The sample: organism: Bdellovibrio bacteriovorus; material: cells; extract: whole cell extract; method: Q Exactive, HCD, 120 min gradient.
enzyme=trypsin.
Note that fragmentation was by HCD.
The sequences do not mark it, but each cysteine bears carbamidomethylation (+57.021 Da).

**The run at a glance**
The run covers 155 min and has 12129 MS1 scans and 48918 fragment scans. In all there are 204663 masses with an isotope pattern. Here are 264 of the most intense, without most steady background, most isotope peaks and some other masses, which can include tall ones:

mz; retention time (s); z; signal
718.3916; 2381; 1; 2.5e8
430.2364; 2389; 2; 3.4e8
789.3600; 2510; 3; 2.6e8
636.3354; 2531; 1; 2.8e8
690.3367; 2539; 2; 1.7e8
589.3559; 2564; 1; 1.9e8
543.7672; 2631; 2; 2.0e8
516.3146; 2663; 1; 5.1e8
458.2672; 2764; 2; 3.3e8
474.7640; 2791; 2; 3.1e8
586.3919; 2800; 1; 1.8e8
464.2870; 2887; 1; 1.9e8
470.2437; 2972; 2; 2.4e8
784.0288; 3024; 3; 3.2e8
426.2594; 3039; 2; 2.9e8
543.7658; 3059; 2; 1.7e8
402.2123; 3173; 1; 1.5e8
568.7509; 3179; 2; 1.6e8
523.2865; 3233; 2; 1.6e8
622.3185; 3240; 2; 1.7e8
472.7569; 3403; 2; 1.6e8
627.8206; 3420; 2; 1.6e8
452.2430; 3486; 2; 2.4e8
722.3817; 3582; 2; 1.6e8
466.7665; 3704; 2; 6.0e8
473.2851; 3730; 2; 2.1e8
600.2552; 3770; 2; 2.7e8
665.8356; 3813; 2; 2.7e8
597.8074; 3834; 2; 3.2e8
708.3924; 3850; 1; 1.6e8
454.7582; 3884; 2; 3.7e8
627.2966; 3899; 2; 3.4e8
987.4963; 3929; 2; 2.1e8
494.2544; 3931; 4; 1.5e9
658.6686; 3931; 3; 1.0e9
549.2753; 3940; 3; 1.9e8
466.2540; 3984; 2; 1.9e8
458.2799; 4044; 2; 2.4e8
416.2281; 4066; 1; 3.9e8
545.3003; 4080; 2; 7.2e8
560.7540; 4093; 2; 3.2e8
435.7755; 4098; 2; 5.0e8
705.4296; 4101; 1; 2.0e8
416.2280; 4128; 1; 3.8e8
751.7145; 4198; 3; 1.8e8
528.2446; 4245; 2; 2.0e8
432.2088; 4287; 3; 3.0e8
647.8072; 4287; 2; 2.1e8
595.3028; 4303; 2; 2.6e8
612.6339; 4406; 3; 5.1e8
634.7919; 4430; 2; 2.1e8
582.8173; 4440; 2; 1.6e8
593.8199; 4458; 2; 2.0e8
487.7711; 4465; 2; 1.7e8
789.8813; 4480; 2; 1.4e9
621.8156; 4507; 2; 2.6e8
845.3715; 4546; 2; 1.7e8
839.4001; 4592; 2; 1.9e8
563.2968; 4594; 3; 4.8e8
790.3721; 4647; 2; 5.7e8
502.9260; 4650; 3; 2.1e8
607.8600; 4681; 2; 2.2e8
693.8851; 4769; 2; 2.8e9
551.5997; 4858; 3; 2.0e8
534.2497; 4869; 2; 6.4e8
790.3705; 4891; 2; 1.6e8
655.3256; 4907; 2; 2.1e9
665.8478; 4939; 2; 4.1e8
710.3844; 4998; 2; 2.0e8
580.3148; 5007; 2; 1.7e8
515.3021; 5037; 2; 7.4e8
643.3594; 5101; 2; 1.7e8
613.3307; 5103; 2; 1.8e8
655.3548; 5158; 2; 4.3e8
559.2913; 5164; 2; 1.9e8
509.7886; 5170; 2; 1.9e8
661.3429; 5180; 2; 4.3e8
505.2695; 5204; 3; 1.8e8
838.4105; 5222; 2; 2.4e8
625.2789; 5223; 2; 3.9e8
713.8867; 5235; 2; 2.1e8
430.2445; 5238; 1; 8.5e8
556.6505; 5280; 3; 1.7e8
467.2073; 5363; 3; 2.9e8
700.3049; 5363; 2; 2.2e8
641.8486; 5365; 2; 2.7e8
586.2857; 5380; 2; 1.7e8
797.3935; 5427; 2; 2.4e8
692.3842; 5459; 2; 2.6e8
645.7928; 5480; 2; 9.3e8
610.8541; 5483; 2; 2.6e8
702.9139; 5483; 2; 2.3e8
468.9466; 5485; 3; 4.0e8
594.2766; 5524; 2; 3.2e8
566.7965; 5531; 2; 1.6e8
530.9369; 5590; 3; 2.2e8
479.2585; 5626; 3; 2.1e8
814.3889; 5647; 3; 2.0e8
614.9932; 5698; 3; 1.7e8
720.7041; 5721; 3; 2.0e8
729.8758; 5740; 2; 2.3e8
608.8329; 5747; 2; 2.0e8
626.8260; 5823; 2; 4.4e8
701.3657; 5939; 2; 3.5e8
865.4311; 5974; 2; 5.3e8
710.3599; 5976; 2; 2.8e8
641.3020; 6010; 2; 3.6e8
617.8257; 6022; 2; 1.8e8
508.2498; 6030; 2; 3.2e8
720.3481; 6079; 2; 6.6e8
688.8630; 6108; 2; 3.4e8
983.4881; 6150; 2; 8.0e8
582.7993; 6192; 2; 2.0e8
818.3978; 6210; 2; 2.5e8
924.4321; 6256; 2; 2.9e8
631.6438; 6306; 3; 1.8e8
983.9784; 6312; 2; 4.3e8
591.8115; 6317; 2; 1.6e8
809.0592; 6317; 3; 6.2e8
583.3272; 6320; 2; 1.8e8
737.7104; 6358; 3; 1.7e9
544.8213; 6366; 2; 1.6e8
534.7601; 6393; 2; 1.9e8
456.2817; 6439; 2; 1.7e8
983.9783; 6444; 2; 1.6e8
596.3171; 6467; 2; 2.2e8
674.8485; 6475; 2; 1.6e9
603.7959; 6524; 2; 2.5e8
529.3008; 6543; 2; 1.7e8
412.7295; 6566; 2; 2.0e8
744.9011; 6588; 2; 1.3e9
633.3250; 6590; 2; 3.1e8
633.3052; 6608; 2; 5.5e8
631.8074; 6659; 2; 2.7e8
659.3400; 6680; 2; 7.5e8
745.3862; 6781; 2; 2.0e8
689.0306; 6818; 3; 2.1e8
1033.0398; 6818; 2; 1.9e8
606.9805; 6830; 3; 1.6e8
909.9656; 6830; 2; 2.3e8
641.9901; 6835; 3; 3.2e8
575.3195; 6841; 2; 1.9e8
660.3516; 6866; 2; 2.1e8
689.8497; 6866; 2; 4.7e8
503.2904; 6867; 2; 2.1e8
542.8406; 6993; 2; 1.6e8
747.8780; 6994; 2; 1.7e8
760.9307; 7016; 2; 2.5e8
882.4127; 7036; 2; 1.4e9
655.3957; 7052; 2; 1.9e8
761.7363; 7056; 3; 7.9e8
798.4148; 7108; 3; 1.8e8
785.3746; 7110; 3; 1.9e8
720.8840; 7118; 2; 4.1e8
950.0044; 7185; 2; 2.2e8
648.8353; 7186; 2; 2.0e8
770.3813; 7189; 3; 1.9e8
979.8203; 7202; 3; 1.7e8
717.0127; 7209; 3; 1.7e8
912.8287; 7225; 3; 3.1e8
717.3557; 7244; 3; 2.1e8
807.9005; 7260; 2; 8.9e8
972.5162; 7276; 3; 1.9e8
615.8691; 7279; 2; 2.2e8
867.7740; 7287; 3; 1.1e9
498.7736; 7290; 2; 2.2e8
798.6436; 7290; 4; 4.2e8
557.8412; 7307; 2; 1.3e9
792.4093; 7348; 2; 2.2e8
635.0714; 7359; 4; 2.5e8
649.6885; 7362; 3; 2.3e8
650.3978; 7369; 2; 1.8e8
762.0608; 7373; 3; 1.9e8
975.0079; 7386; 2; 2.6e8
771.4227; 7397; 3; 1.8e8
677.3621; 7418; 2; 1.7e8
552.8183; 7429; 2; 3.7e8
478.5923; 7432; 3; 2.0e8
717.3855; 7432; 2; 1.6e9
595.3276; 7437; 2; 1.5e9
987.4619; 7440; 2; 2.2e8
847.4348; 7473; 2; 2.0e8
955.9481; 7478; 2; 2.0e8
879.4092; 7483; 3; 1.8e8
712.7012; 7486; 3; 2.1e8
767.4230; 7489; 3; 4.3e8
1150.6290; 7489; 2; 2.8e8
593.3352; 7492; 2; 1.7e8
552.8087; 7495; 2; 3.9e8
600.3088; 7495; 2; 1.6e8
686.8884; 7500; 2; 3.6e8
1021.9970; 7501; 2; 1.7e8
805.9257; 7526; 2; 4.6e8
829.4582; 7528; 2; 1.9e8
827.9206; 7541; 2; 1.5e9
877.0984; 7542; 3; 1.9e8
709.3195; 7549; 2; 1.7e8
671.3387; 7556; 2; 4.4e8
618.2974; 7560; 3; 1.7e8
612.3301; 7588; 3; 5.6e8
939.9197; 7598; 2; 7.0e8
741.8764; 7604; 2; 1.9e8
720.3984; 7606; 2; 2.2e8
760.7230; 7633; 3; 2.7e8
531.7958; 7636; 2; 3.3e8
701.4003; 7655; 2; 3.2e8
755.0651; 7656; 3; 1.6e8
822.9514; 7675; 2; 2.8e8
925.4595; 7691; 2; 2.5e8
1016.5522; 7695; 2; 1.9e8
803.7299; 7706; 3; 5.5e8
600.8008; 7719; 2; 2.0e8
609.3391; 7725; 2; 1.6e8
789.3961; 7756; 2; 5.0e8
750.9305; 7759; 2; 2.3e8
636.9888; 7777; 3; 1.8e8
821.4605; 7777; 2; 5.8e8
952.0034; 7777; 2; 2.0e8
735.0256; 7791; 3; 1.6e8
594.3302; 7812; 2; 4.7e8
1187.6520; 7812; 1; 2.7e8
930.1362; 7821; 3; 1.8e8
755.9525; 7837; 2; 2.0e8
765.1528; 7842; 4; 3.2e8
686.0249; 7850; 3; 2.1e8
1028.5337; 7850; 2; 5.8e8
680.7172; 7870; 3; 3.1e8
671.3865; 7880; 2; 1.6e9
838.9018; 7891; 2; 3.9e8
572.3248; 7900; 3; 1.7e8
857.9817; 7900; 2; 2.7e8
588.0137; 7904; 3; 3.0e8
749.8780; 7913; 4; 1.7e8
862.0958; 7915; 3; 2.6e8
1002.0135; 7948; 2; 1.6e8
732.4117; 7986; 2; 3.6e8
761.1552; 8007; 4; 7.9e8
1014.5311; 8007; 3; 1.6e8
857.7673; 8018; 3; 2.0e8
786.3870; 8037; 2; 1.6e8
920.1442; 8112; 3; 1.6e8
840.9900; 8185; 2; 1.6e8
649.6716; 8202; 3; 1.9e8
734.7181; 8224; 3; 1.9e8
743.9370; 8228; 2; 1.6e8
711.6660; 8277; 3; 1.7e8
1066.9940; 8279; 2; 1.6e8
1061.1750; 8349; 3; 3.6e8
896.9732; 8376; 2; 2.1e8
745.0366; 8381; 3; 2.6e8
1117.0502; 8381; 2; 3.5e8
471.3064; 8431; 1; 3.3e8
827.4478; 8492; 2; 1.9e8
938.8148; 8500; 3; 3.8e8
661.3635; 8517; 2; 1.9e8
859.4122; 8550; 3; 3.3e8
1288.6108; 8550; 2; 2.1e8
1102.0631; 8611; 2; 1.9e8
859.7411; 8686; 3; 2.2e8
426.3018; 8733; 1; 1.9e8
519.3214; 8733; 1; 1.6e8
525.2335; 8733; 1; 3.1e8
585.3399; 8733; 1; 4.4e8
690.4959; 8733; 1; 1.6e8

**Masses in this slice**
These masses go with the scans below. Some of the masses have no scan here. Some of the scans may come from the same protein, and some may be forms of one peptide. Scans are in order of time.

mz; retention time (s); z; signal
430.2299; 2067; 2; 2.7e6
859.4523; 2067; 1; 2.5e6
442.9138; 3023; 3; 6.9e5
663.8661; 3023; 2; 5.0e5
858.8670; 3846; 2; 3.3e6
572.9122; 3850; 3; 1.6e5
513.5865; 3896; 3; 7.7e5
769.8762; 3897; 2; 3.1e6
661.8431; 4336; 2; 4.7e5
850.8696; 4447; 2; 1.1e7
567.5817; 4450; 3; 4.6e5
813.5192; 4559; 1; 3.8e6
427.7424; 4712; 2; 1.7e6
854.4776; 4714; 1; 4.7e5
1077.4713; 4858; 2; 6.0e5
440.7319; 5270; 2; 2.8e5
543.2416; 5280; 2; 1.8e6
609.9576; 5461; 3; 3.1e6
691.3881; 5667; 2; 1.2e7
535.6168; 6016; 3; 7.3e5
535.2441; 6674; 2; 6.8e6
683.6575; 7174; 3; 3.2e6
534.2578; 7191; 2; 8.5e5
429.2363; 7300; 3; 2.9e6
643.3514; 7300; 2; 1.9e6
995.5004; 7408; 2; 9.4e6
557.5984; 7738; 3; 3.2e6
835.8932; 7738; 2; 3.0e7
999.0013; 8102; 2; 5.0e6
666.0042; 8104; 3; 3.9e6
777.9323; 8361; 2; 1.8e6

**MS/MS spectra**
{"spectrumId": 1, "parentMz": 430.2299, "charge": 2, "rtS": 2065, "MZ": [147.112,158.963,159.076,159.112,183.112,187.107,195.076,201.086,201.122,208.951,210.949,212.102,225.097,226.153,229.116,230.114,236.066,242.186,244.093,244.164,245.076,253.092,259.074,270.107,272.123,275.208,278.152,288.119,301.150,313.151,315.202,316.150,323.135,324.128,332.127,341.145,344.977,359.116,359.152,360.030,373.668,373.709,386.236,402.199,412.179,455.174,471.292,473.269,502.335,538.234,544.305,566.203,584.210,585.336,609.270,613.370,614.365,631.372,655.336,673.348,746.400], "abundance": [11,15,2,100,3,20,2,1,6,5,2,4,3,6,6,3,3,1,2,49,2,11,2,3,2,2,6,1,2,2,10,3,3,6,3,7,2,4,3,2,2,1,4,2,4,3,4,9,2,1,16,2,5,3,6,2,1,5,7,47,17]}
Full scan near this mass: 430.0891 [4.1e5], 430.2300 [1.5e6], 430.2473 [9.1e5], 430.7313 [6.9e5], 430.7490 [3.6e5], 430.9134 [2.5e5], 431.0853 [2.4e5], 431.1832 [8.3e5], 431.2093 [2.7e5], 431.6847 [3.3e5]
Top candidate: SVEASAAPK (confident, 99%)
Protein: Uncharacterized protein (Bd2573, Q6MK40)
Peak assignments: {"y1": 147.112, "int(AS)": 159.076, "a2": 159.112, "b2": 187.107, "int(EA)": 201.086, "int(VE-CO)": 201.122, "int(ASA-H2O)": 212.102, "y2-H2O": 226.153, "int(VE)": 229.116, "int(ASA)": 230.114, "y2": 244.164, "int(EAS-H2O)": 270.107, "int(EAS)": 288.119, "int(ASAA)": 301.150, "y3": 315.202, "b3": 316.150, "int(EASA)": 359.152, "y4": 386.236, "y5": 473.269, "y6": 544.305, "y7-H2O": 655.336, "y7": 673.348}
Probable co-eluting peptide: DHAMEMK (2+), giving b2 253.092, y2 278.152, b3 324.128, y4 538.234, b5 584.210, y5 609.270

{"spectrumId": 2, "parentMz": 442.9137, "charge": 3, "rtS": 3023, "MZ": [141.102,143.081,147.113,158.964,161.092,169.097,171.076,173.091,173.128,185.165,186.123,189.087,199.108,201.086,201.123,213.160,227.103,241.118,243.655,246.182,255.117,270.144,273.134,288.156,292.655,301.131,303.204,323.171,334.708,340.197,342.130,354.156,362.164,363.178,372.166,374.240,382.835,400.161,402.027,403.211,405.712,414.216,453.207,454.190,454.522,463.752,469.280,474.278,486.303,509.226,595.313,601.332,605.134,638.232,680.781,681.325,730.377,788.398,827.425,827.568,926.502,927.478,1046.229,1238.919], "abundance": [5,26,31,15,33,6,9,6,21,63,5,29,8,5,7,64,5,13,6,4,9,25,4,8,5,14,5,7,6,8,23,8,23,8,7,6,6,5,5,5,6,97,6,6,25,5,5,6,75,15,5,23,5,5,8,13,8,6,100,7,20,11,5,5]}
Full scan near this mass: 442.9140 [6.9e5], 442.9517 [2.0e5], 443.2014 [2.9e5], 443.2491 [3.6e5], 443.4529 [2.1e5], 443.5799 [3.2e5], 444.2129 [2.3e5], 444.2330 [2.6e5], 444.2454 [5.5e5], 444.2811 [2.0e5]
Top candidate: STVIVPEDPNKK (confident, 99%)
Protein: Uncharacterized protein (Bd2573, Q6MK40)
Peak assignments: {"y1": 147.113, "a2": 161.092, "b2-H2O": 171.076, "int(TV-CO)": 173.128, "int(VI-CO)": 185.165, "b2": 189.087, "int(PE-CO)": 199.108, "int(TV)": 201.123, "int(VI)": 213.160, "int(PE)": 227.103, "y4^2": 243.655, "b3-H2O": 270.144, "b3": 288.156, "y5-NH3^2": 292.655, "int(PNK)": 340.197, "int(PED)": 342.130, "y7^2": 414.216, "y8^2": 463.752, "y4-NH3": 469.280, "y4": 486.303, "y5": 601.332, "int(PEDPNK)": 681.325, "y6": 730.377, "y7": 827.425, "y8": 926.502}

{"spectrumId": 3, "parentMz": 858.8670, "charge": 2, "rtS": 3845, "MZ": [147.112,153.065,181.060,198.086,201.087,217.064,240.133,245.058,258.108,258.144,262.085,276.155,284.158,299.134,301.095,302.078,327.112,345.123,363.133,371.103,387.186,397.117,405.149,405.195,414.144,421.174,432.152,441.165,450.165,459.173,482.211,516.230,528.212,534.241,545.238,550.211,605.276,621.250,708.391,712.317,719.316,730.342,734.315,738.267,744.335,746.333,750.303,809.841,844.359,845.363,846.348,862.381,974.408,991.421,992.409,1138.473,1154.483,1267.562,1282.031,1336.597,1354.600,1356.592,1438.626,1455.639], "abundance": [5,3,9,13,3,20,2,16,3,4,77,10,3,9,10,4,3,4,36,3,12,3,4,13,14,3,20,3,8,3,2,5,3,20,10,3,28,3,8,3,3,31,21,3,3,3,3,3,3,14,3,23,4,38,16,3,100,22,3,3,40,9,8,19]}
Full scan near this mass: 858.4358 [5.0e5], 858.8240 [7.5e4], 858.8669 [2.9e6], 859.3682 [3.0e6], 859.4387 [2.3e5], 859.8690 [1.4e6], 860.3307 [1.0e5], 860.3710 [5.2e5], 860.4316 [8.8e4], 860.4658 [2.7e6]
Top candidate: M[Oxidation]NTSIYEQEAEEEK (confident, 99%)
Protein: Uncharacterized protein (Bd2573, Q6MK40)
Peak assignments: {"y1": 147.112, "b2-CH4SO": 198.086, "int(EA)": 201.087, "b2-NH3": 245.058, "int(EQ)": 258.108, "y2-H2O": 258.144, "b2": 262.085, "y2": 276.155, "b3-CH4SO": 299.134, "b3-H2O": 345.123, "b3": 363.133, "y3-H2O": 387.186, "y3": 405.195, "int(YEQ)": 421.174, "b4-H2O": 432.152, "b4": 450.165, "int(EAEE)": 459.173, "y4-H2O": 516.230, "y4": 534.241, "b5-H2O": 545.238, "int(YEQE)": 550.211, "y5": 605.276, "y12-H2O^2": 719.316, "y6": 734.315, "y7-H2O": 844.359, "y7": 862.381, "y8": 991.421, "y9": 1154.483, "y10": 1267.562, "y11-H2O": 1336.597, "y11": 1354.600, "y12-NH3": 1438.626, "y12": 1455.639}

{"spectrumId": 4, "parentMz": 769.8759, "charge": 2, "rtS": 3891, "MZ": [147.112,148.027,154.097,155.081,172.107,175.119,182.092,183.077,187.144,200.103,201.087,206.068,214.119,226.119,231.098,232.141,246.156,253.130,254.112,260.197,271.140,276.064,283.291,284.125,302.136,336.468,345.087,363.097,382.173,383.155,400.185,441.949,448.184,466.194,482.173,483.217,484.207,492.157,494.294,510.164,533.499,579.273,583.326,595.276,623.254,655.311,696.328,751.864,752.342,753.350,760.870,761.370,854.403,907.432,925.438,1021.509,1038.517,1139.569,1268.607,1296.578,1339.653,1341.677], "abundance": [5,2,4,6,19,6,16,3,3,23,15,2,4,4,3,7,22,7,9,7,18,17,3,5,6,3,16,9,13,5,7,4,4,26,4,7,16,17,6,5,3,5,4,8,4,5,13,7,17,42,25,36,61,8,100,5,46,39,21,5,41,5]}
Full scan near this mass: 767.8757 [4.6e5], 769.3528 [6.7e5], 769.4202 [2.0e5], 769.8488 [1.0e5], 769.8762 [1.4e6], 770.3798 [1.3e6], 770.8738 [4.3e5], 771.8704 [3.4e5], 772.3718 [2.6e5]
Top candidate: QAAETLATGTGYEAR (confident, 99%)
Protein: Putative carboxypeptidase (ycjI, Q6MHV8)
Peak assignments: {"a2": 172.107, "y1": 175.119, "b2-H2O": 182.092, "b2-NH3": 183.077, "b2": 200.103, "int(AE)": 201.087, "int(ET)": 231.098, "y2": 246.156, "b3-H2O": 253.130, "b3-NH3": 254.112, "b3": 271.140, "int(AET-H2O)": 284.125, "int(AET)": 302.136, "b4-H2O": 382.173, "b4-NH3": 383.155, "b4": 400.185, "b5-H2O": 483.217, "b5-NH3": 484.207, "y5": 595.276, "y6": 696.328, "y7": 753.350, "prec-H2O^2": 760.870, "prec-NH3^2": 761.370, "y8": 854.403, "y9-H2O": 907.432, "y9": 925.438, "y10-NH3": 1021.509, "y10": 1038.517, "y11": 1139.569, "y12": 1268.607, "y13": 1339.653}

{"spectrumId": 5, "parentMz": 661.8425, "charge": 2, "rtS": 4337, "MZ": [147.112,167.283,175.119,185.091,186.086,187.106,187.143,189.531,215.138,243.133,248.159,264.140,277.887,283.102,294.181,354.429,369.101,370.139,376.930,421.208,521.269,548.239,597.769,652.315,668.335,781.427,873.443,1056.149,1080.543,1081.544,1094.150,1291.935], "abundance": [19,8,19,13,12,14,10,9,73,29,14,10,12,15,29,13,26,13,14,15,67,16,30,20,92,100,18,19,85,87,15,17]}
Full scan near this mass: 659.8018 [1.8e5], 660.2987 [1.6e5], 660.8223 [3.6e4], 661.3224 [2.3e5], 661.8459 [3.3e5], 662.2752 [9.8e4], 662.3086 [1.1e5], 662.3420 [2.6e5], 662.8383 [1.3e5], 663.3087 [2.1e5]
Top candidate: IENGQLFTSGTR (probable, 90%)
Protein: DUF4382 domain-containing protein (Bd2301, Q6MKT2)
Peak assignments: {"y1": 175.119, "int(GQ)": 186.086, "a2": 215.138, "b2": 243.133, "y5": 521.269, "y6": 668.335, "y7": 781.427, "y10": 1080.543, "y10 13C": 1081.544}

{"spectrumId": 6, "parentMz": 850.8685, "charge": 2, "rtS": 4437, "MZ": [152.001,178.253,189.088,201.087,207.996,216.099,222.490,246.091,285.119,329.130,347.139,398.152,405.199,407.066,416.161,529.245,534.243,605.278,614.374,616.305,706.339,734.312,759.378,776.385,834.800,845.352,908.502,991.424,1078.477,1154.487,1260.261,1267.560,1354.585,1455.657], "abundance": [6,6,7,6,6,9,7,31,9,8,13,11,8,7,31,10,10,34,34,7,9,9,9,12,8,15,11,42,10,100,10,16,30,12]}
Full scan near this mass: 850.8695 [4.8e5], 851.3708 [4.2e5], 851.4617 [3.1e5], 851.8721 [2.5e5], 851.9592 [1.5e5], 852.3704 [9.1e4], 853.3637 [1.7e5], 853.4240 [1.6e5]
Compared with scan 3, the neutral mass is about 16.00 Da lighter. Recurring here: scan 3's y3, y4, y5, y8, y9, y10 and y12. Shifted by that mass: that scan's b2 to 246.091, b3 to 347.139.
Top candidate: MNTSIYEQEAEEEK (confident, 99%)
Protein: Uncharacterized protein (Bd2573, Q6MK40)
Peak assignments: {"int(TS)": 189.088, "int(EA)": 201.087, "int(NT)": 216.099, "b2": 246.091, "b3-H2O": 329.130, "b3": 347.139, "y3": 405.199, "b4-H2O": 416.161, "b5-H2O": 529.245, "y4": 534.243, "y5": 605.278, "y7-NH3": 845.352, "y8": 991.424, "y9": 1154.487, "y10": 1267.560, "y12": 1455.657}

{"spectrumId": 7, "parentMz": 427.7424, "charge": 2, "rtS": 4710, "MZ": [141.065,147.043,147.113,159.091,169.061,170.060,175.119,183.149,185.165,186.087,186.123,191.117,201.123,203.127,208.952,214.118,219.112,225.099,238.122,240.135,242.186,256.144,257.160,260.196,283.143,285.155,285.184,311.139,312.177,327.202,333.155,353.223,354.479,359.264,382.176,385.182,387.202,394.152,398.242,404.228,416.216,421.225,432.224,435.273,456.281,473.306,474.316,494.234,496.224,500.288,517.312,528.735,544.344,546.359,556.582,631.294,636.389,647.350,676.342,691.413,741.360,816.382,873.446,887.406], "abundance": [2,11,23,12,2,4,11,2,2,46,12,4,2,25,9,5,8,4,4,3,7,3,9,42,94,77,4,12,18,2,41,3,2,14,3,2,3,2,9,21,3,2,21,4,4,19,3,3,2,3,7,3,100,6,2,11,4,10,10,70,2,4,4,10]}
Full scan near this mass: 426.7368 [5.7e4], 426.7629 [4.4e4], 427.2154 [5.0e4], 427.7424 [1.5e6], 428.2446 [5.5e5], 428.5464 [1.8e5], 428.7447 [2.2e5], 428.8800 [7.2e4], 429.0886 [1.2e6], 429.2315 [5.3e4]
Top candidate: YFANVLK (confident, 99%)
Protein: Methyltransferase (Bd0975, Q6MP88)
Peak assignments: {"y1": 147.113, "int(AN)": 186.087, "int(NV-CO)": 186.123, "int(FA-CO)": 191.117, "int(NV)": 214.118, "int(FA)": 219.112, "y2-H2O": 242.186, "y2": 260.196, "a2": 283.143, "int(ANV)": 285.155, "b2": 311.139, "int(NVL)": 327.202, "int(FAN)": 333.155, "y3": 359.264, "b3": 382.176, "int(ANVL)": 398.242, "int(FANV)": 432.224, "y4-NH3": 456.281, "y4": 473.306, "b4": 496.224, "y5": 544.344, "y6": 691.413}

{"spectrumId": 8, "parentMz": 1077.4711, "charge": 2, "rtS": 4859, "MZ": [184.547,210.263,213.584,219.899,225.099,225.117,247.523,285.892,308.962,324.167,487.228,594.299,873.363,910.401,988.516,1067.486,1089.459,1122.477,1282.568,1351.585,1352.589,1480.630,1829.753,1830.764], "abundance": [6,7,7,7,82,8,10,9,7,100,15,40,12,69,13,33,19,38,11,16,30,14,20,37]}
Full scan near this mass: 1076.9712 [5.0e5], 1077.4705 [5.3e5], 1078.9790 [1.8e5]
Top candidate: SHVYWEGTAPDGSGDGNFTR at M+1 (probable, 90%)
Protein: Methyltransferase (Bd0975, Q6MP88)
Peak assignments: {"b2": 225.099, "b3": 324.167, "b4": 487.228, "y5": 594.299, "y9": 910.401, "y11": 1122.477, "y14": 1351.585, "y14 13C": 1352.589, "y15": 1480.630, "y17": 1829.753, "y17 13C": 1830.764}

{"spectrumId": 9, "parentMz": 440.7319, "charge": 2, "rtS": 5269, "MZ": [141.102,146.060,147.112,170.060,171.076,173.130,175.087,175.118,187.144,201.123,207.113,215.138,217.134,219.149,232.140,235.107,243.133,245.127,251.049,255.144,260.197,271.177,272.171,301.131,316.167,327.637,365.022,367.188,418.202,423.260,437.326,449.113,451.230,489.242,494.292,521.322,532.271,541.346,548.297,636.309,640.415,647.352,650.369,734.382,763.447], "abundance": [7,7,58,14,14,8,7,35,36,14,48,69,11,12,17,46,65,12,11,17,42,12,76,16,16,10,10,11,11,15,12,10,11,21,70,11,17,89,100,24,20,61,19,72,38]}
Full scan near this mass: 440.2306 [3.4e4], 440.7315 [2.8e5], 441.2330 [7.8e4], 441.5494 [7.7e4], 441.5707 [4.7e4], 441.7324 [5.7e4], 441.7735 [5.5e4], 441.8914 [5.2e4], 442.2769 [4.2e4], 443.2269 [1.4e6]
Top candidate: unknown

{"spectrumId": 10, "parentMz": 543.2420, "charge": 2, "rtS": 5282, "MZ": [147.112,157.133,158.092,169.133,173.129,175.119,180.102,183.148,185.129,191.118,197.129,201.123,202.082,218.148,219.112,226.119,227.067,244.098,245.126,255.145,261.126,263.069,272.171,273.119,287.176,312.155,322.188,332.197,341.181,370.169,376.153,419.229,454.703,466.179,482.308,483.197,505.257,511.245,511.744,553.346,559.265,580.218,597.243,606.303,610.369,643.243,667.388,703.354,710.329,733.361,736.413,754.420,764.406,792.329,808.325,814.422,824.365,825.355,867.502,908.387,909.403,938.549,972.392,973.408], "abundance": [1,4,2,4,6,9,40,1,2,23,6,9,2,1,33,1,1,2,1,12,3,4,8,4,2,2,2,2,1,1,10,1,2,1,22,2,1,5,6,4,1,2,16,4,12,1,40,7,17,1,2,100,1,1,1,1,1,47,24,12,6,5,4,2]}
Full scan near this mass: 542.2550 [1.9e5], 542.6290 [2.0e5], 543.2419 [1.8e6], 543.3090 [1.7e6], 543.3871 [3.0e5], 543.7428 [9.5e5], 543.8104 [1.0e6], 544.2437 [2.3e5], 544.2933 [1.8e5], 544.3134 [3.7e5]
Top candidate: no peptide assigned
Part of the spectrum fits: FAISGGAPIPR (2+), giving y1 175.119, b2 219.112, y2 272.171, b3 332.197, b4 419.229, y4 482.308, y5 553.346, y6 610.369, y7 667.388, y8 754.420, y9 867.502

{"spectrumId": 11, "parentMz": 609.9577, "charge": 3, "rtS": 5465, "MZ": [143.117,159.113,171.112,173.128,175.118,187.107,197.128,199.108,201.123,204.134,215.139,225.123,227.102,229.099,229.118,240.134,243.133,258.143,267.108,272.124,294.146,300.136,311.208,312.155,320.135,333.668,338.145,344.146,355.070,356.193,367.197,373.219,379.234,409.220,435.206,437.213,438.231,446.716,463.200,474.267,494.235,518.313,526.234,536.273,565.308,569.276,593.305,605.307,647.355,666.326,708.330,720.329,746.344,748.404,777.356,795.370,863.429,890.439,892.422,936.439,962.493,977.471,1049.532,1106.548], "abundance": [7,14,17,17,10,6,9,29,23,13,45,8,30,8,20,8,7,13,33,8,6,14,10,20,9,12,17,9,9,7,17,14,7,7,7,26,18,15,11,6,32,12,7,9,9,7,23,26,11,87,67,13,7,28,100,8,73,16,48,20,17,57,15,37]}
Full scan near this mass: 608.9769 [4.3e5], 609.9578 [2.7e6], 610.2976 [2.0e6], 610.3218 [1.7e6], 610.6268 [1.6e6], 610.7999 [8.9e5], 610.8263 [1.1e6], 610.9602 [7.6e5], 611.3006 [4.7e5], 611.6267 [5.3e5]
Top candidate: HEAVGVDLDPEPMAYGK (confident, 99%)
Protein: Methyltransferase (Bd0975, Q6MP88)
Peak assignments: {"int(AV-CO)": 143.117, "int(AV)": 171.112, "y2-NH3": 187.107, "int(PE-CO)": 199.108, "int(DL-CO)": 201.123, "y2": 204.134, "int(PE)": 227.102, "int(PM)": 229.099, "int(DL)": 229.118, "b2": 267.108, "int(GVD)": 272.124, "int(PMA)": 300.136, "b3-H2O": 320.135, "y6^2": 333.668, "b3": 338.145, "int(DLD)": 344.146, "y3": 367.197, "a4": 409.220, "b4": 437.213, "y4": 438.231, "y8^2": 446.716, "int(PMAY)": 463.200, "b5": 494.235, "int(PEPMA)": 526.234, "a6": 565.308, "y5": 569.276, "b6": 593.305, "y6": 666.326, "b7": 708.330, "y7-H2O": 777.356, "y7": 795.370, "y8": 892.422, "b9": 936.439}

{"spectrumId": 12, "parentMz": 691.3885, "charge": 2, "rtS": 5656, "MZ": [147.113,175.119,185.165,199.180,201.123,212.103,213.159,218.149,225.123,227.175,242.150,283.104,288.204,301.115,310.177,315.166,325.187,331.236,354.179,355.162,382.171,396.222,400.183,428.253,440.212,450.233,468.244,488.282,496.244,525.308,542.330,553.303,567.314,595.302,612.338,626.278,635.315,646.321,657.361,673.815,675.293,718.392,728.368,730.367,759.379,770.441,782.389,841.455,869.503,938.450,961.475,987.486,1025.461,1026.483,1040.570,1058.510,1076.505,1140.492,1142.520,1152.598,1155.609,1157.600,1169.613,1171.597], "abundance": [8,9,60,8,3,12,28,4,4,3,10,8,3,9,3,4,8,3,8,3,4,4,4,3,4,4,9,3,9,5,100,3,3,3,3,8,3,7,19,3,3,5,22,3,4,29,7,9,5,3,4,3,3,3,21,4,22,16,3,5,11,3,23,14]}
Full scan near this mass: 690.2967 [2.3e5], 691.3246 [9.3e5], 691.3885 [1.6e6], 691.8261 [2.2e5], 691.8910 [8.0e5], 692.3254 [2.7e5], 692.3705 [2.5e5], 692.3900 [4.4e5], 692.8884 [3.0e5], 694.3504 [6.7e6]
Top candidate: LVEGNVLDPNLAK (confident, 99%)
Protein: Methyltransferase (Bd0975, Q6MP88)
Peak assignments: {"y1": 147.113, "a2": 185.165, "y2-NH3": 201.123, "int(PN)": 212.103, "b2": 213.159, "y2": 218.149, "int(EGN-H2O)": 283.104, "int(EGN)": 301.115, "int(PNL)": 325.187, "y3": 331.236, "int(PNLA)": 396.222, "int(VEGN)": 400.183, "y4-NH3": 428.253, "int(LDPN)": 440.212, "b5-NH3": 496.244, "y5-NH3": 525.308, "y5": 542.330, "b6-NH3": 595.302, "b6": 612.338, "y6": 657.361, "y7": 770.441, "y8": 869.503, "y10": 1040.570, "y11-NH3": 1152.598, "y11": 1169.613}
Probable co-eluting peptide: LQDNEFM[Oxidation]EALR (2+), giving y1 175.119, b2 242.150, y2 288.204, y4 488.282, y5 635.315, y6 782.389, y9 1140.492

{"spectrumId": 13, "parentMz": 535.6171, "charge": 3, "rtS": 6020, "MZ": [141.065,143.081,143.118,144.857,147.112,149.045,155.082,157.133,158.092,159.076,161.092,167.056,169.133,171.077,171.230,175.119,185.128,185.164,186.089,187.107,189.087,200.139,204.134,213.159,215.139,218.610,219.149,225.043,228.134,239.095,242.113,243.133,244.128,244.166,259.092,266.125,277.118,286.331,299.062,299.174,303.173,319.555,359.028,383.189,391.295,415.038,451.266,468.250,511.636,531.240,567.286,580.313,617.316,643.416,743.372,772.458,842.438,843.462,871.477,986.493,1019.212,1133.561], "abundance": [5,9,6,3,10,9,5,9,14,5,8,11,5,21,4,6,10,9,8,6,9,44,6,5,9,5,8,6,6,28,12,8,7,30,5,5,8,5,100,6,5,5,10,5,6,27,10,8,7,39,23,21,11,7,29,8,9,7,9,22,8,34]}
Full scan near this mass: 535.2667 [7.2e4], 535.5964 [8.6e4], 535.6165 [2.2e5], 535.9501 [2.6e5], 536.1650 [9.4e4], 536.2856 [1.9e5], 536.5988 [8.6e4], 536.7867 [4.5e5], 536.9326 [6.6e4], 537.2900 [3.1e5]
Top candidate: STALVFDKYELYR (confident, 99%)
Protein: Methyltransferase (Bd0975, Q6MP88)
Peak assignments: {"y1-NH3": 158.092, "a2": 161.092, "b2-H2O": 171.077, "y1": 175.119, "b2": 189.087, "b3-H2O": 242.113, "y3": 451.266, "y8^2": 567.286, "y4": 580.313, "y5": 743.372, "y7": 986.493, "y8": 1133.561}

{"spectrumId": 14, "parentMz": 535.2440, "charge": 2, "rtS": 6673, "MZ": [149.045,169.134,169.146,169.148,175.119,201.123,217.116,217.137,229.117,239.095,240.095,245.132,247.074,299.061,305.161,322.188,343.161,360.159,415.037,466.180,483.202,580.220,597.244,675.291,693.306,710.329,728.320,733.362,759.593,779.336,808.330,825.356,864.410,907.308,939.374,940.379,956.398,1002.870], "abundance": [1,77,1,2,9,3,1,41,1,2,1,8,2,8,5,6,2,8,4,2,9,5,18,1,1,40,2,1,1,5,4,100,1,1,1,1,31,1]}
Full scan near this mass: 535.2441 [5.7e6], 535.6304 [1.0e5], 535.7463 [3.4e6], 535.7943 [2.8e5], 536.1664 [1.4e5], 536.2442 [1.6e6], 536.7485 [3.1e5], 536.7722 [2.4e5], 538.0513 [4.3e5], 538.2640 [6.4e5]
Top candidate: DIMMEAGFR (unlikely, 30%); alternatively IDMMEAGFR (unlikely, 10%)
Protein: a variant or close relative of Methyltransferase (Bd0975, Q6MP88), if the peptide is right
Peak assignments (top candidate): {"y1": 175.119, "a2": 201.123, "y4-NH3^2": 217.116, "b2": 229.117, "y2-NH3": 305.161, "y2": 322.188, "b3": 360.159, "y6-NH3": 693.306, "y6": 710.329}

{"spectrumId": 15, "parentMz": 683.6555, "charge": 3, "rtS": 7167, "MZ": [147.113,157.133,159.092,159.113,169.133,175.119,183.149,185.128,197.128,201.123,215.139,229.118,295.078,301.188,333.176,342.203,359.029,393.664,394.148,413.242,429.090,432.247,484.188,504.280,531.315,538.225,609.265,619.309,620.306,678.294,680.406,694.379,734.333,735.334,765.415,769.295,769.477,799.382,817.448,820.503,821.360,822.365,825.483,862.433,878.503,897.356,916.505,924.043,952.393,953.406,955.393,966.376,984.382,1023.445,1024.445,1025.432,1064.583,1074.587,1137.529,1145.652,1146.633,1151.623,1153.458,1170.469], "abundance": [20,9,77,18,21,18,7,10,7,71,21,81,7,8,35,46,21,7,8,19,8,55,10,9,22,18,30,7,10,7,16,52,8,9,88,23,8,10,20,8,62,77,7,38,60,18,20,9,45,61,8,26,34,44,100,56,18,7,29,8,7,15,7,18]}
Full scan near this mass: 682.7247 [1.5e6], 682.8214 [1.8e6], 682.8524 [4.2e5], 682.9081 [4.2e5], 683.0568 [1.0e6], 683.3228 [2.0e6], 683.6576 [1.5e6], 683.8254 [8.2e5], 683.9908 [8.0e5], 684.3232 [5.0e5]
Top candidate: VDHGEACQSWIAYVVGEK at M+1 (confident, 99%)
Protein: Methyltransferase (Bd0975, Q6MP88)
Peak assignments: {"y1": 147.113, "imm(W)": 159.092, "y3": 333.176, "y4": 432.247, "b9-NH3^2": 484.188, "y5": 531.315, "b5": 538.225, "b6": 609.265, "y6": 694.379, "y7": 765.415, "b7": 769.295, "y8": 878.503, "b8": 897.356, "b9-H2O": 966.376, "b9": 984.382, "y9": 1064.583, "y10": 1151.623, "b10": 1170.469}

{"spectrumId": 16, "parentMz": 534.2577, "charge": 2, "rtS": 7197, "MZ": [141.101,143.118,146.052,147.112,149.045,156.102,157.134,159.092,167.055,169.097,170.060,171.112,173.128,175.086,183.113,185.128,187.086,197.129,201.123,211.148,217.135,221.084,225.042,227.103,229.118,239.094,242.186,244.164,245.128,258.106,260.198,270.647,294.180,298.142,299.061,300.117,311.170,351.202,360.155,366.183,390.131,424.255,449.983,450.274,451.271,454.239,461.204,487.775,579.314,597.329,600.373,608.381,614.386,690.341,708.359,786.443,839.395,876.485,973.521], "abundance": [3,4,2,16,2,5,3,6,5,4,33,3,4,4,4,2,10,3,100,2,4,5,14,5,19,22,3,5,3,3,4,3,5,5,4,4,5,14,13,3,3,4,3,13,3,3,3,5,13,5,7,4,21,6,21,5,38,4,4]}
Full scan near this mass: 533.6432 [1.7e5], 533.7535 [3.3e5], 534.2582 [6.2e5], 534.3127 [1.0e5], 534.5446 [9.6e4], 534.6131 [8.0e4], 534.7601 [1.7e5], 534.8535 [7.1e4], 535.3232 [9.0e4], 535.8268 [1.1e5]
Top candidate: DIMEEVGFK (confident, 99%)
Protein: Methyltransferase (Bd0975, Q6MP88)
Peak assignments: {"y1": 147.112, "a2": 201.123, "b2": 229.118, "y2": 294.180, "y3": 351.202, "b3": 360.155, "int(MEE)": 390.131, "y4": 450.274, "y5": 579.314, "y6-H2O": 690.341, "y6": 708.359, "y7": 839.395}

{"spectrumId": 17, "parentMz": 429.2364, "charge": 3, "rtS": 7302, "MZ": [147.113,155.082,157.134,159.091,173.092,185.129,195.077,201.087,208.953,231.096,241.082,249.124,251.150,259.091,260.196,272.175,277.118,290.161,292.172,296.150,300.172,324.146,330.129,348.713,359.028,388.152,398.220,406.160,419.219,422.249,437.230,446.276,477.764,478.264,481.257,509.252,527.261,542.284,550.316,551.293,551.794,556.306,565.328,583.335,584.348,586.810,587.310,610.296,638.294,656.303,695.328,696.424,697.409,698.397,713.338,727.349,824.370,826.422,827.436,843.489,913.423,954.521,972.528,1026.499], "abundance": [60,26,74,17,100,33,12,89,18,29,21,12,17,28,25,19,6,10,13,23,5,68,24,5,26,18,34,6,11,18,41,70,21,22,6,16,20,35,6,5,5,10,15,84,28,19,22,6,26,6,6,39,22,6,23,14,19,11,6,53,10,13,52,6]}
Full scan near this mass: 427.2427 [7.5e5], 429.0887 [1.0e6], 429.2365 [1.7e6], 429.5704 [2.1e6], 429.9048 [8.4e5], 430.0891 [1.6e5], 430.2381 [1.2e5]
Top candidate: LAEEFLHWLK (confident, 99%)
Protein: Putative carboxypeptidase (ycjI, Q6MHV8)
Peak assignments: {"y1": 147.113, "a2": 157.134, "imm(W)": 159.091, "int(AE-CO)": 173.092, "b2": 185.129, "int(AE)": 201.087, "int(EE-CO)": 231.096, "int(EE-H2O)": 241.082, "int(EF-CO)": 249.124, "int(LH)": 251.150, "int(EE)": 259.091, "y2": 260.196, "int(WL-CO)": 272.175, "int(EF)": 277.118, "y4^2": 292.172, "int(HW-CO)": 296.150, "int(WL)": 300.172, "int(HW)": 324.146, "int(AEE)": 330.129, "y5^2": 348.713, "int(EEF-H2O)": 388.152, "int(FLH)": 398.220, "int(EEF)": 406.160, "y6^2": 422.249, "int(LHW)": 437.230, "y3": 446.276, "y7-H2O^2": 477.764, "y7-H2O^2 13C": 478.264, "int(EFLH)": 527.261, "y8-H2O^2": 542.284, "int(LHWL)": 550.316, "y8^2": 551.293, "y8^2 13C": 551.794, "y4-H2O": 565.328, "y4": 583.335, "y9^2": 586.810, "y9^2 13C": 587.310, "y5": 696.424, "y6": 843.489, "y7-H2O": 954.521, "y7": 972.528, "b8": 1026.499}

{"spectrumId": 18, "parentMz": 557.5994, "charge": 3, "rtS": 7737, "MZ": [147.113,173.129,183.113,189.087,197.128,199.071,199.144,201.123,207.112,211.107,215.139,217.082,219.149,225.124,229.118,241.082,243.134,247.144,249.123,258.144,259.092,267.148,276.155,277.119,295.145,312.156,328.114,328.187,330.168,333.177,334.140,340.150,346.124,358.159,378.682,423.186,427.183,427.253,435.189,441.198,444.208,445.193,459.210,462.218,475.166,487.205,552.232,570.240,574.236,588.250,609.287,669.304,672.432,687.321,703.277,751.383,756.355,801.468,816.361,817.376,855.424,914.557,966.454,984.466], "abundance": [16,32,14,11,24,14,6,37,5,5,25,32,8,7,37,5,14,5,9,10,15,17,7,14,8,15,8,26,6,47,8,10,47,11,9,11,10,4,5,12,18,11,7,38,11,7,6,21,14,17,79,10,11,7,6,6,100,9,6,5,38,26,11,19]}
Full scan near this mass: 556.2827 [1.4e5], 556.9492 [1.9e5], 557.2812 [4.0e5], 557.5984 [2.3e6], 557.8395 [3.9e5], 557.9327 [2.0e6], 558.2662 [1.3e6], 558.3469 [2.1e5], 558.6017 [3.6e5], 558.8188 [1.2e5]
Top candidate: EISEEVEVFFEGEK (confident, 99%)
Protein: Uncharacterized protein (Bd2573, Q6MK40)
Peak assignments: {"y1": 147.113, "int(IS-CO)": 173.129, "int(IS-H2O)": 183.113, "int(SE-CO)": 189.087, "int(SE-H2O)": 199.071, "int(IS)": 201.123, "int(EV-H2O)": 211.107, "a2": 215.139, "int(SE)": 217.082, "int(VF-CO)": 219.149, "b2-H2O": 225.124, "int(EV)": 229.118, "int(EE-H2O)": 241.082, "b2": 243.134, "int(VF)": 247.144, "int(FE-CO)": 249.123, "y2-H2O": 258.144, "int(EE)": 259.092, "int(FF-CO)": 267.148, "y2": 276.155, "int(FE)": 277.119, "int(FF)": 295.145, "b3-H2O": 312.156, "int(SEE-H2O)": 328.114, "int(VEV)": 328.187, "b3": 330.168, "y3": 333.177, "int(FEG)": 334.140, "int(EEV-H2O)": 340.150, "int(SEE)": 346.124, "int(EEV)": 358.159, "y6^2": 378.682, "b4-H2O": 441.198, "y4-H2O": 444.208, "y4-NH3": 445.193, "b4": 459.210, "y4": 462.218, "int(EEVE)": 487.205, "b5-H2O": 570.240, "b5": 588.250, "y5": 609.287, "b6-H2O": 669.304, "b6": 687.321, "y6": 756.355, "b7": 816.361, "y7": 855.424, "y8-H2O": 966.454, "y8": 984.466}

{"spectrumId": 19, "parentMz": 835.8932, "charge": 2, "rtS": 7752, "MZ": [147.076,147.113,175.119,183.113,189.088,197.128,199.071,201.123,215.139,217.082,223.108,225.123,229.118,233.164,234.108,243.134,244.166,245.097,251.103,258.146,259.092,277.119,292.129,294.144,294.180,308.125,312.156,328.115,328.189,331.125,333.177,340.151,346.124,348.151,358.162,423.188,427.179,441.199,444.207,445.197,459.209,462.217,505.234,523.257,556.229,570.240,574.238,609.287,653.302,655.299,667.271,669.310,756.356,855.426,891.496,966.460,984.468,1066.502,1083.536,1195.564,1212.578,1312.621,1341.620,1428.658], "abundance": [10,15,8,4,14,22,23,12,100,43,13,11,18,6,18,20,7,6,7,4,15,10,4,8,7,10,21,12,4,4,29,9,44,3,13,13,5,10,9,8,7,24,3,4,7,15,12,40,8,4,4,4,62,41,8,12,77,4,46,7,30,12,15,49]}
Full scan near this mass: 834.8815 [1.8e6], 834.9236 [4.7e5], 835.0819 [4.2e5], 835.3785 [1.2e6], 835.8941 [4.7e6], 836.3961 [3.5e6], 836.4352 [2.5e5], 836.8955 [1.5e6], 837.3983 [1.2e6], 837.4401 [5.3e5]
Same neutral mass as scan 18, in a different charge state and at about the same time. Recurring here: scan 18's b4, y1, y3, y4, y5, y6, y7 and y8.
Top candidate: EISEEVEVFFEGEK (confident, 99%)
Protein: Uncharacterized protein (Bd2573, Q6MK40)
Peak assignments: {"y1": 147.113, "int(IS-H2O)": 183.113, "int(SE-CO)": 189.088, "int(SE-H2O)": 199.071, "int(IS)": 201.123, "a2": 215.139, "int(SE)": 217.082, "b2-H2O": 225.123, "int(EV)": 229.118, "b2": 243.134, "y2-H2O": 258.146, "int(EE)": 259.092, "int(FE)": 277.119, "b3-H2O": 312.156, "int(SEE-H2O)": 328.115, "int(VEV)": 328.189, "y3": 333.177, "int(EEV-H2O)": 340.151, "int(SEE)": 346.124, "int(EEV)": 358.162, "b4-H2O": 441.199, "y4-H2O": 444.207, "y4-NH3": 445.197, "b4": 459.209, "y4": 462.217, "int(EVFF)": 523.257, "b5-H2O": 570.240, "y5": 609.287, "b6-H2O": 669.310, "y6": 756.356, "y7": 855.426, "y8-H2O": 966.460, "y8": 984.468, "y9-NH3": 1066.502, "y9": 1083.536, "y10": 1212.578, "y11": 1341.620, "y12": 1428.658}

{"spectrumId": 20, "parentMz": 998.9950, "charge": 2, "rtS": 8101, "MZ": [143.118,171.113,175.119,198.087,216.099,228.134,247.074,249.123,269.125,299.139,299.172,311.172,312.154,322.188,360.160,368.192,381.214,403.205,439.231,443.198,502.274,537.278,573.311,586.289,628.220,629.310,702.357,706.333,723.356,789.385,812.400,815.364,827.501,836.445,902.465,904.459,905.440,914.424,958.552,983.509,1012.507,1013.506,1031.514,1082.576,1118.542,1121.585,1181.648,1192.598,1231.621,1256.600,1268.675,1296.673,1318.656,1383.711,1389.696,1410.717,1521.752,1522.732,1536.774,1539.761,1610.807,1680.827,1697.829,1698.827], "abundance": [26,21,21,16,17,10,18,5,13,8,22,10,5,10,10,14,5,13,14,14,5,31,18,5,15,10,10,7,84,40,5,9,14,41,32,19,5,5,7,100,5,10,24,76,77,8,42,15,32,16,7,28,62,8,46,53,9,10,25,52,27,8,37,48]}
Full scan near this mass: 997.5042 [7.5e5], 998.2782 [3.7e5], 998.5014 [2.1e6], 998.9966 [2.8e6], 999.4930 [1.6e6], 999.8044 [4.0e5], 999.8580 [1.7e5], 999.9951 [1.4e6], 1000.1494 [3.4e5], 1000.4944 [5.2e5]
Top candidate: AVQSAENDVVFIWNTFR at M+1 (probable, 90%)
Protein: Methyltransferase (Bd0975, Q6MP88)
Peak assignments: {"a2": 143.118, "b2": 171.113, "y1": 175.119, "int(QS-H2O)": 198.087, "int(QS)": 216.099, "int(VQ)": 228.134, "int(TF)": 249.123, "b3": 299.172, "y2": 322.188, "b4-H2O": 368.192, "b5-H2O": 439.231, "y4": 537.278, "b6": 586.289, "y5-NH3": 706.333, "y5": 723.356, "y6": 836.445, "b9": 914.424, "y7": 983.509, "y8": 1082.576, "y9": 1181.648, "y10": 1296.673, "y11": 1410.717, "y12-H2O": 1521.752, "y12-NH3": 1522.732, "y12": 1539.761, "y13": 1610.807, "y14": 1697.829, "y14 13C": 1698.827}

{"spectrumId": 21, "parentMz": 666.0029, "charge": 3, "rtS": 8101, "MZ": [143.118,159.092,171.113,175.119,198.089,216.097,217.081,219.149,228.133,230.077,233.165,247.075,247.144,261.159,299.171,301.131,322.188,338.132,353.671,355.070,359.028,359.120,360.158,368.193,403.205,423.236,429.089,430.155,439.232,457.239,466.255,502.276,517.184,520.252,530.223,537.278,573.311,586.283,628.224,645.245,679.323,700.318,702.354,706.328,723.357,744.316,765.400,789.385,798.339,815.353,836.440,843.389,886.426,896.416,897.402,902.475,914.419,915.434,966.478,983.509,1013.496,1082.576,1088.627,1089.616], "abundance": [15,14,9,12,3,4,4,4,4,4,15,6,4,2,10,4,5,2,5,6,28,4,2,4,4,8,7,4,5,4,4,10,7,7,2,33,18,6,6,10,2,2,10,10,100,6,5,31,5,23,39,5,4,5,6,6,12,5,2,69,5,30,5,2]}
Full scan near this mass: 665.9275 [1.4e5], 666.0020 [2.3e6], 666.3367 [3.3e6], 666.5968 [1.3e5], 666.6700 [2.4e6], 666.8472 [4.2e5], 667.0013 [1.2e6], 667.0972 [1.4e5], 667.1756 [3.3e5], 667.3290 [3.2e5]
Top candidate: AVQSAENDVVFIWNTFR (confident, 99%)
Protein: Methyltransferase (Bd0975, Q6MP88)
Peak assignments: {"a2": 143.118, "imm(W)": 159.092, "b2": 171.113, "y1": 175.119, "int(QS-H2O)": 198.089, "int(QS)": 216.097, "int(VF-CO)": 219.149, "int(VQ)": 228.133, "int(ND)": 230.077, "int(FI-CO)": 233.165, "int(VF)": 247.144, "int(FI)": 261.159, "b3": 299.171, "int(WN)": 301.131, "y2": 322.188, "y5-NH3^2": 353.671, "int(END)": 359.120, "b4-H2O": 368.193, "y3": 423.236, "int(AEND)": 430.155, "b5-H2O": 439.232, "b5": 457.239, "y4-NH3": 520.252, "y4": 537.278, "b6": 586.283, "y5-NH3": 706.328, "y5": 723.357, "b8": 815.353, "y6": 836.440, "a9": 886.426, "b9-H2O": 896.416, "b9-NH3": 897.402, "b9": 914.419, "y7-NH3": 966.478, "y7": 983.509, "b10": 1013.496, "y8": 1082.576}

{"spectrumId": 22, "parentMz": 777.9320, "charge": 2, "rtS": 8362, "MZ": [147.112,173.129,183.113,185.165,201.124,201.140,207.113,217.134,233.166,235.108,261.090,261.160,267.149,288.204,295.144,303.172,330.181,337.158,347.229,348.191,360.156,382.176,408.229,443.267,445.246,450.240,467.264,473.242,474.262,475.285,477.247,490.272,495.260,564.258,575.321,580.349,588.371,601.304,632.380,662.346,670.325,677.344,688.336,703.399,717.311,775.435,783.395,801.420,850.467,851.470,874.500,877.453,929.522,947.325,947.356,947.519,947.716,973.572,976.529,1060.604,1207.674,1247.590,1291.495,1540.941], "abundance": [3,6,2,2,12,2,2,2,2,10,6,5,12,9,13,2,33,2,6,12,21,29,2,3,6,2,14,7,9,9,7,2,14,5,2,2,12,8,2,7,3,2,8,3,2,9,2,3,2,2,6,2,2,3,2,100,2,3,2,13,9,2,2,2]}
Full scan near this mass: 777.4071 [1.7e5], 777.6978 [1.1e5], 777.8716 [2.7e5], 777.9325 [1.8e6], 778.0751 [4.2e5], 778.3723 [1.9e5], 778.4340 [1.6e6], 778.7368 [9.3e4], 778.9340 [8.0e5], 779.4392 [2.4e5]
Top candidate: ISFFIPFDIQSLK (confident, 99%)
Protein: Ribosomal RNA large subunit methyltransferase H (rlmH, Q6MGS7)
Peak assignments: {"y1": 147.112, "a2": 173.129, "b2-H2O": 183.113, "b2": 201.124, "int(SF-CO)": 207.113, "int(FI-CO)": 233.166, "int(SF)": 235.108, "int(FI)": 261.160, "int(FF-CO)": 267.149, "int(FF)": 295.144, "b3-H2O": 330.181, "y3": 347.229, "b3": 348.191, "int(PFD)": 360.156, "int(SFF)": 382.176, "int(FFI)": 408.229, "a4": 467.264, "int(IPFD)": 473.242, "y8^2": 474.262, "y4": 475.285, "b4-H2O": 477.247, "b4": 495.260, "y5": 588.371, "y6": 703.399, "y7": 850.467, "y8": 947.519, "y9": 1060.604, "y10": 1207.674}

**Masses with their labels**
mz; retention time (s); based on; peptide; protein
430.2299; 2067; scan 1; SVEASAAPK; Uncharacterized protein (Q6MK40)
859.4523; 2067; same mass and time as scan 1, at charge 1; SVEASAAPK; Uncharacterized protein (Q6MK40)
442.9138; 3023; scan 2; STVIVPEDPNKK; Uncharacterized protein (Q6MK40)
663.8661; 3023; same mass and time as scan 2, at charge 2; STVIVPEDPNKK; Uncharacterized protein (Q6MK40)
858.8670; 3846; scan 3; M[Oxidation]NTSIYEQEAEEEK; Uncharacterized protein (Q6MK40)
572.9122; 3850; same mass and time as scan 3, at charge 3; M[Oxidation]NTSIYEQEAEEEK; Uncharacterized protein (Q6MK40)
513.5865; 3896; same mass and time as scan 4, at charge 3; QAAETLATGTGYEAR; ycjI
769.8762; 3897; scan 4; QAAETLATGTGYEAR; ycjI
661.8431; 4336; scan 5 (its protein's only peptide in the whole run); IENGQLFTSGTR; DUF4382 domain-containing protein (Q6MKT2) (rests on one peptide)
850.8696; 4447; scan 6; MNTSIYEQEAEEEK; Uncharacterized protein (Q6MK40)
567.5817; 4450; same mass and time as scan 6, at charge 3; MNTSIYEQEAEEEK; Uncharacterized protein (Q6MK40)
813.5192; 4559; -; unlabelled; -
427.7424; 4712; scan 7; YFANVLK; Methyltransferase (Q6MP88)
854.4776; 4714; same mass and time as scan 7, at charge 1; YFANVLK; Methyltransferase (Q6MP88)
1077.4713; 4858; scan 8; SHVYWEGTAPDGSGDGNFTR at M+1; Methyltransferase (Q6MP88)
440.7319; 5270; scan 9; unlabelled; -
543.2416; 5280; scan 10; unlabelled; -
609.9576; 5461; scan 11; HEAVGVDLDPEPMAYGK; Methyltransferase (Q6MP88)
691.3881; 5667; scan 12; LVEGNVLDPNLAK; Methyltransferase (Q6MP88)
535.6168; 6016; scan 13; STALVFDKYELYR; Methyltransferase (Q6MP88)
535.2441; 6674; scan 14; DIMMEAGFR (only a guess); a variant or close relative of Methyltransferase (Q6MP88), if the peptide is right
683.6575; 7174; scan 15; VDHGEACQSWIAYVVGEK at M+1; Methyltransferase (Q6MP88)
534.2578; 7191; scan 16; DIMEEVGFK; Methyltransferase (Q6MP88)
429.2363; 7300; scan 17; LAEEFLHWLK; ycjI
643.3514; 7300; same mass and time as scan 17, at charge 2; LAEEFLHWLK; ycjI
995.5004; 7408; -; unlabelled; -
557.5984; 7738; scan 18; EISEEVEVFFEGEK; Uncharacterized protein (Q6MK40)
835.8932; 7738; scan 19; EISEEVEVFFEGEK; Uncharacterized protein (Q6MK40)
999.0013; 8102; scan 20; AVQSAENDVVFIWNTFR at M+1; Methyltransferase (Q6MP88)
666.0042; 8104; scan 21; AVQSAENDVVFIWNTFR; Methyltransferase (Q6MP88)
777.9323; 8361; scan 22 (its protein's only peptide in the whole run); ISFFIPFDIQSLK; rlmH (rests on one peptide)

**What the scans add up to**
- Scans 1, 2, 3, 6, 18 and 19: 4 peptides of Uncharacterized protein (Bd2573, Q6MK40). These scans cover residues 25-38, 51-64 and 108-128 of its 136 residues.
- Scans 4 and 17: 2 peptides of Putative carboxypeptidase (ycjI, Q6MHV8). These scans cover residues 53-62 and 163-177 of its 231 residues.
- Scans 7, 8, 11, 12, 13, 15, 16, 20 and 21: 8 peptides of Methyltransferase (Bd0975, Q6MP88). These scans cover residues 19-31, 33-49, 80-96, 113-125, 148-154, 232-240 and 242-279 of its 279 residues. Scan 14 may belong here too.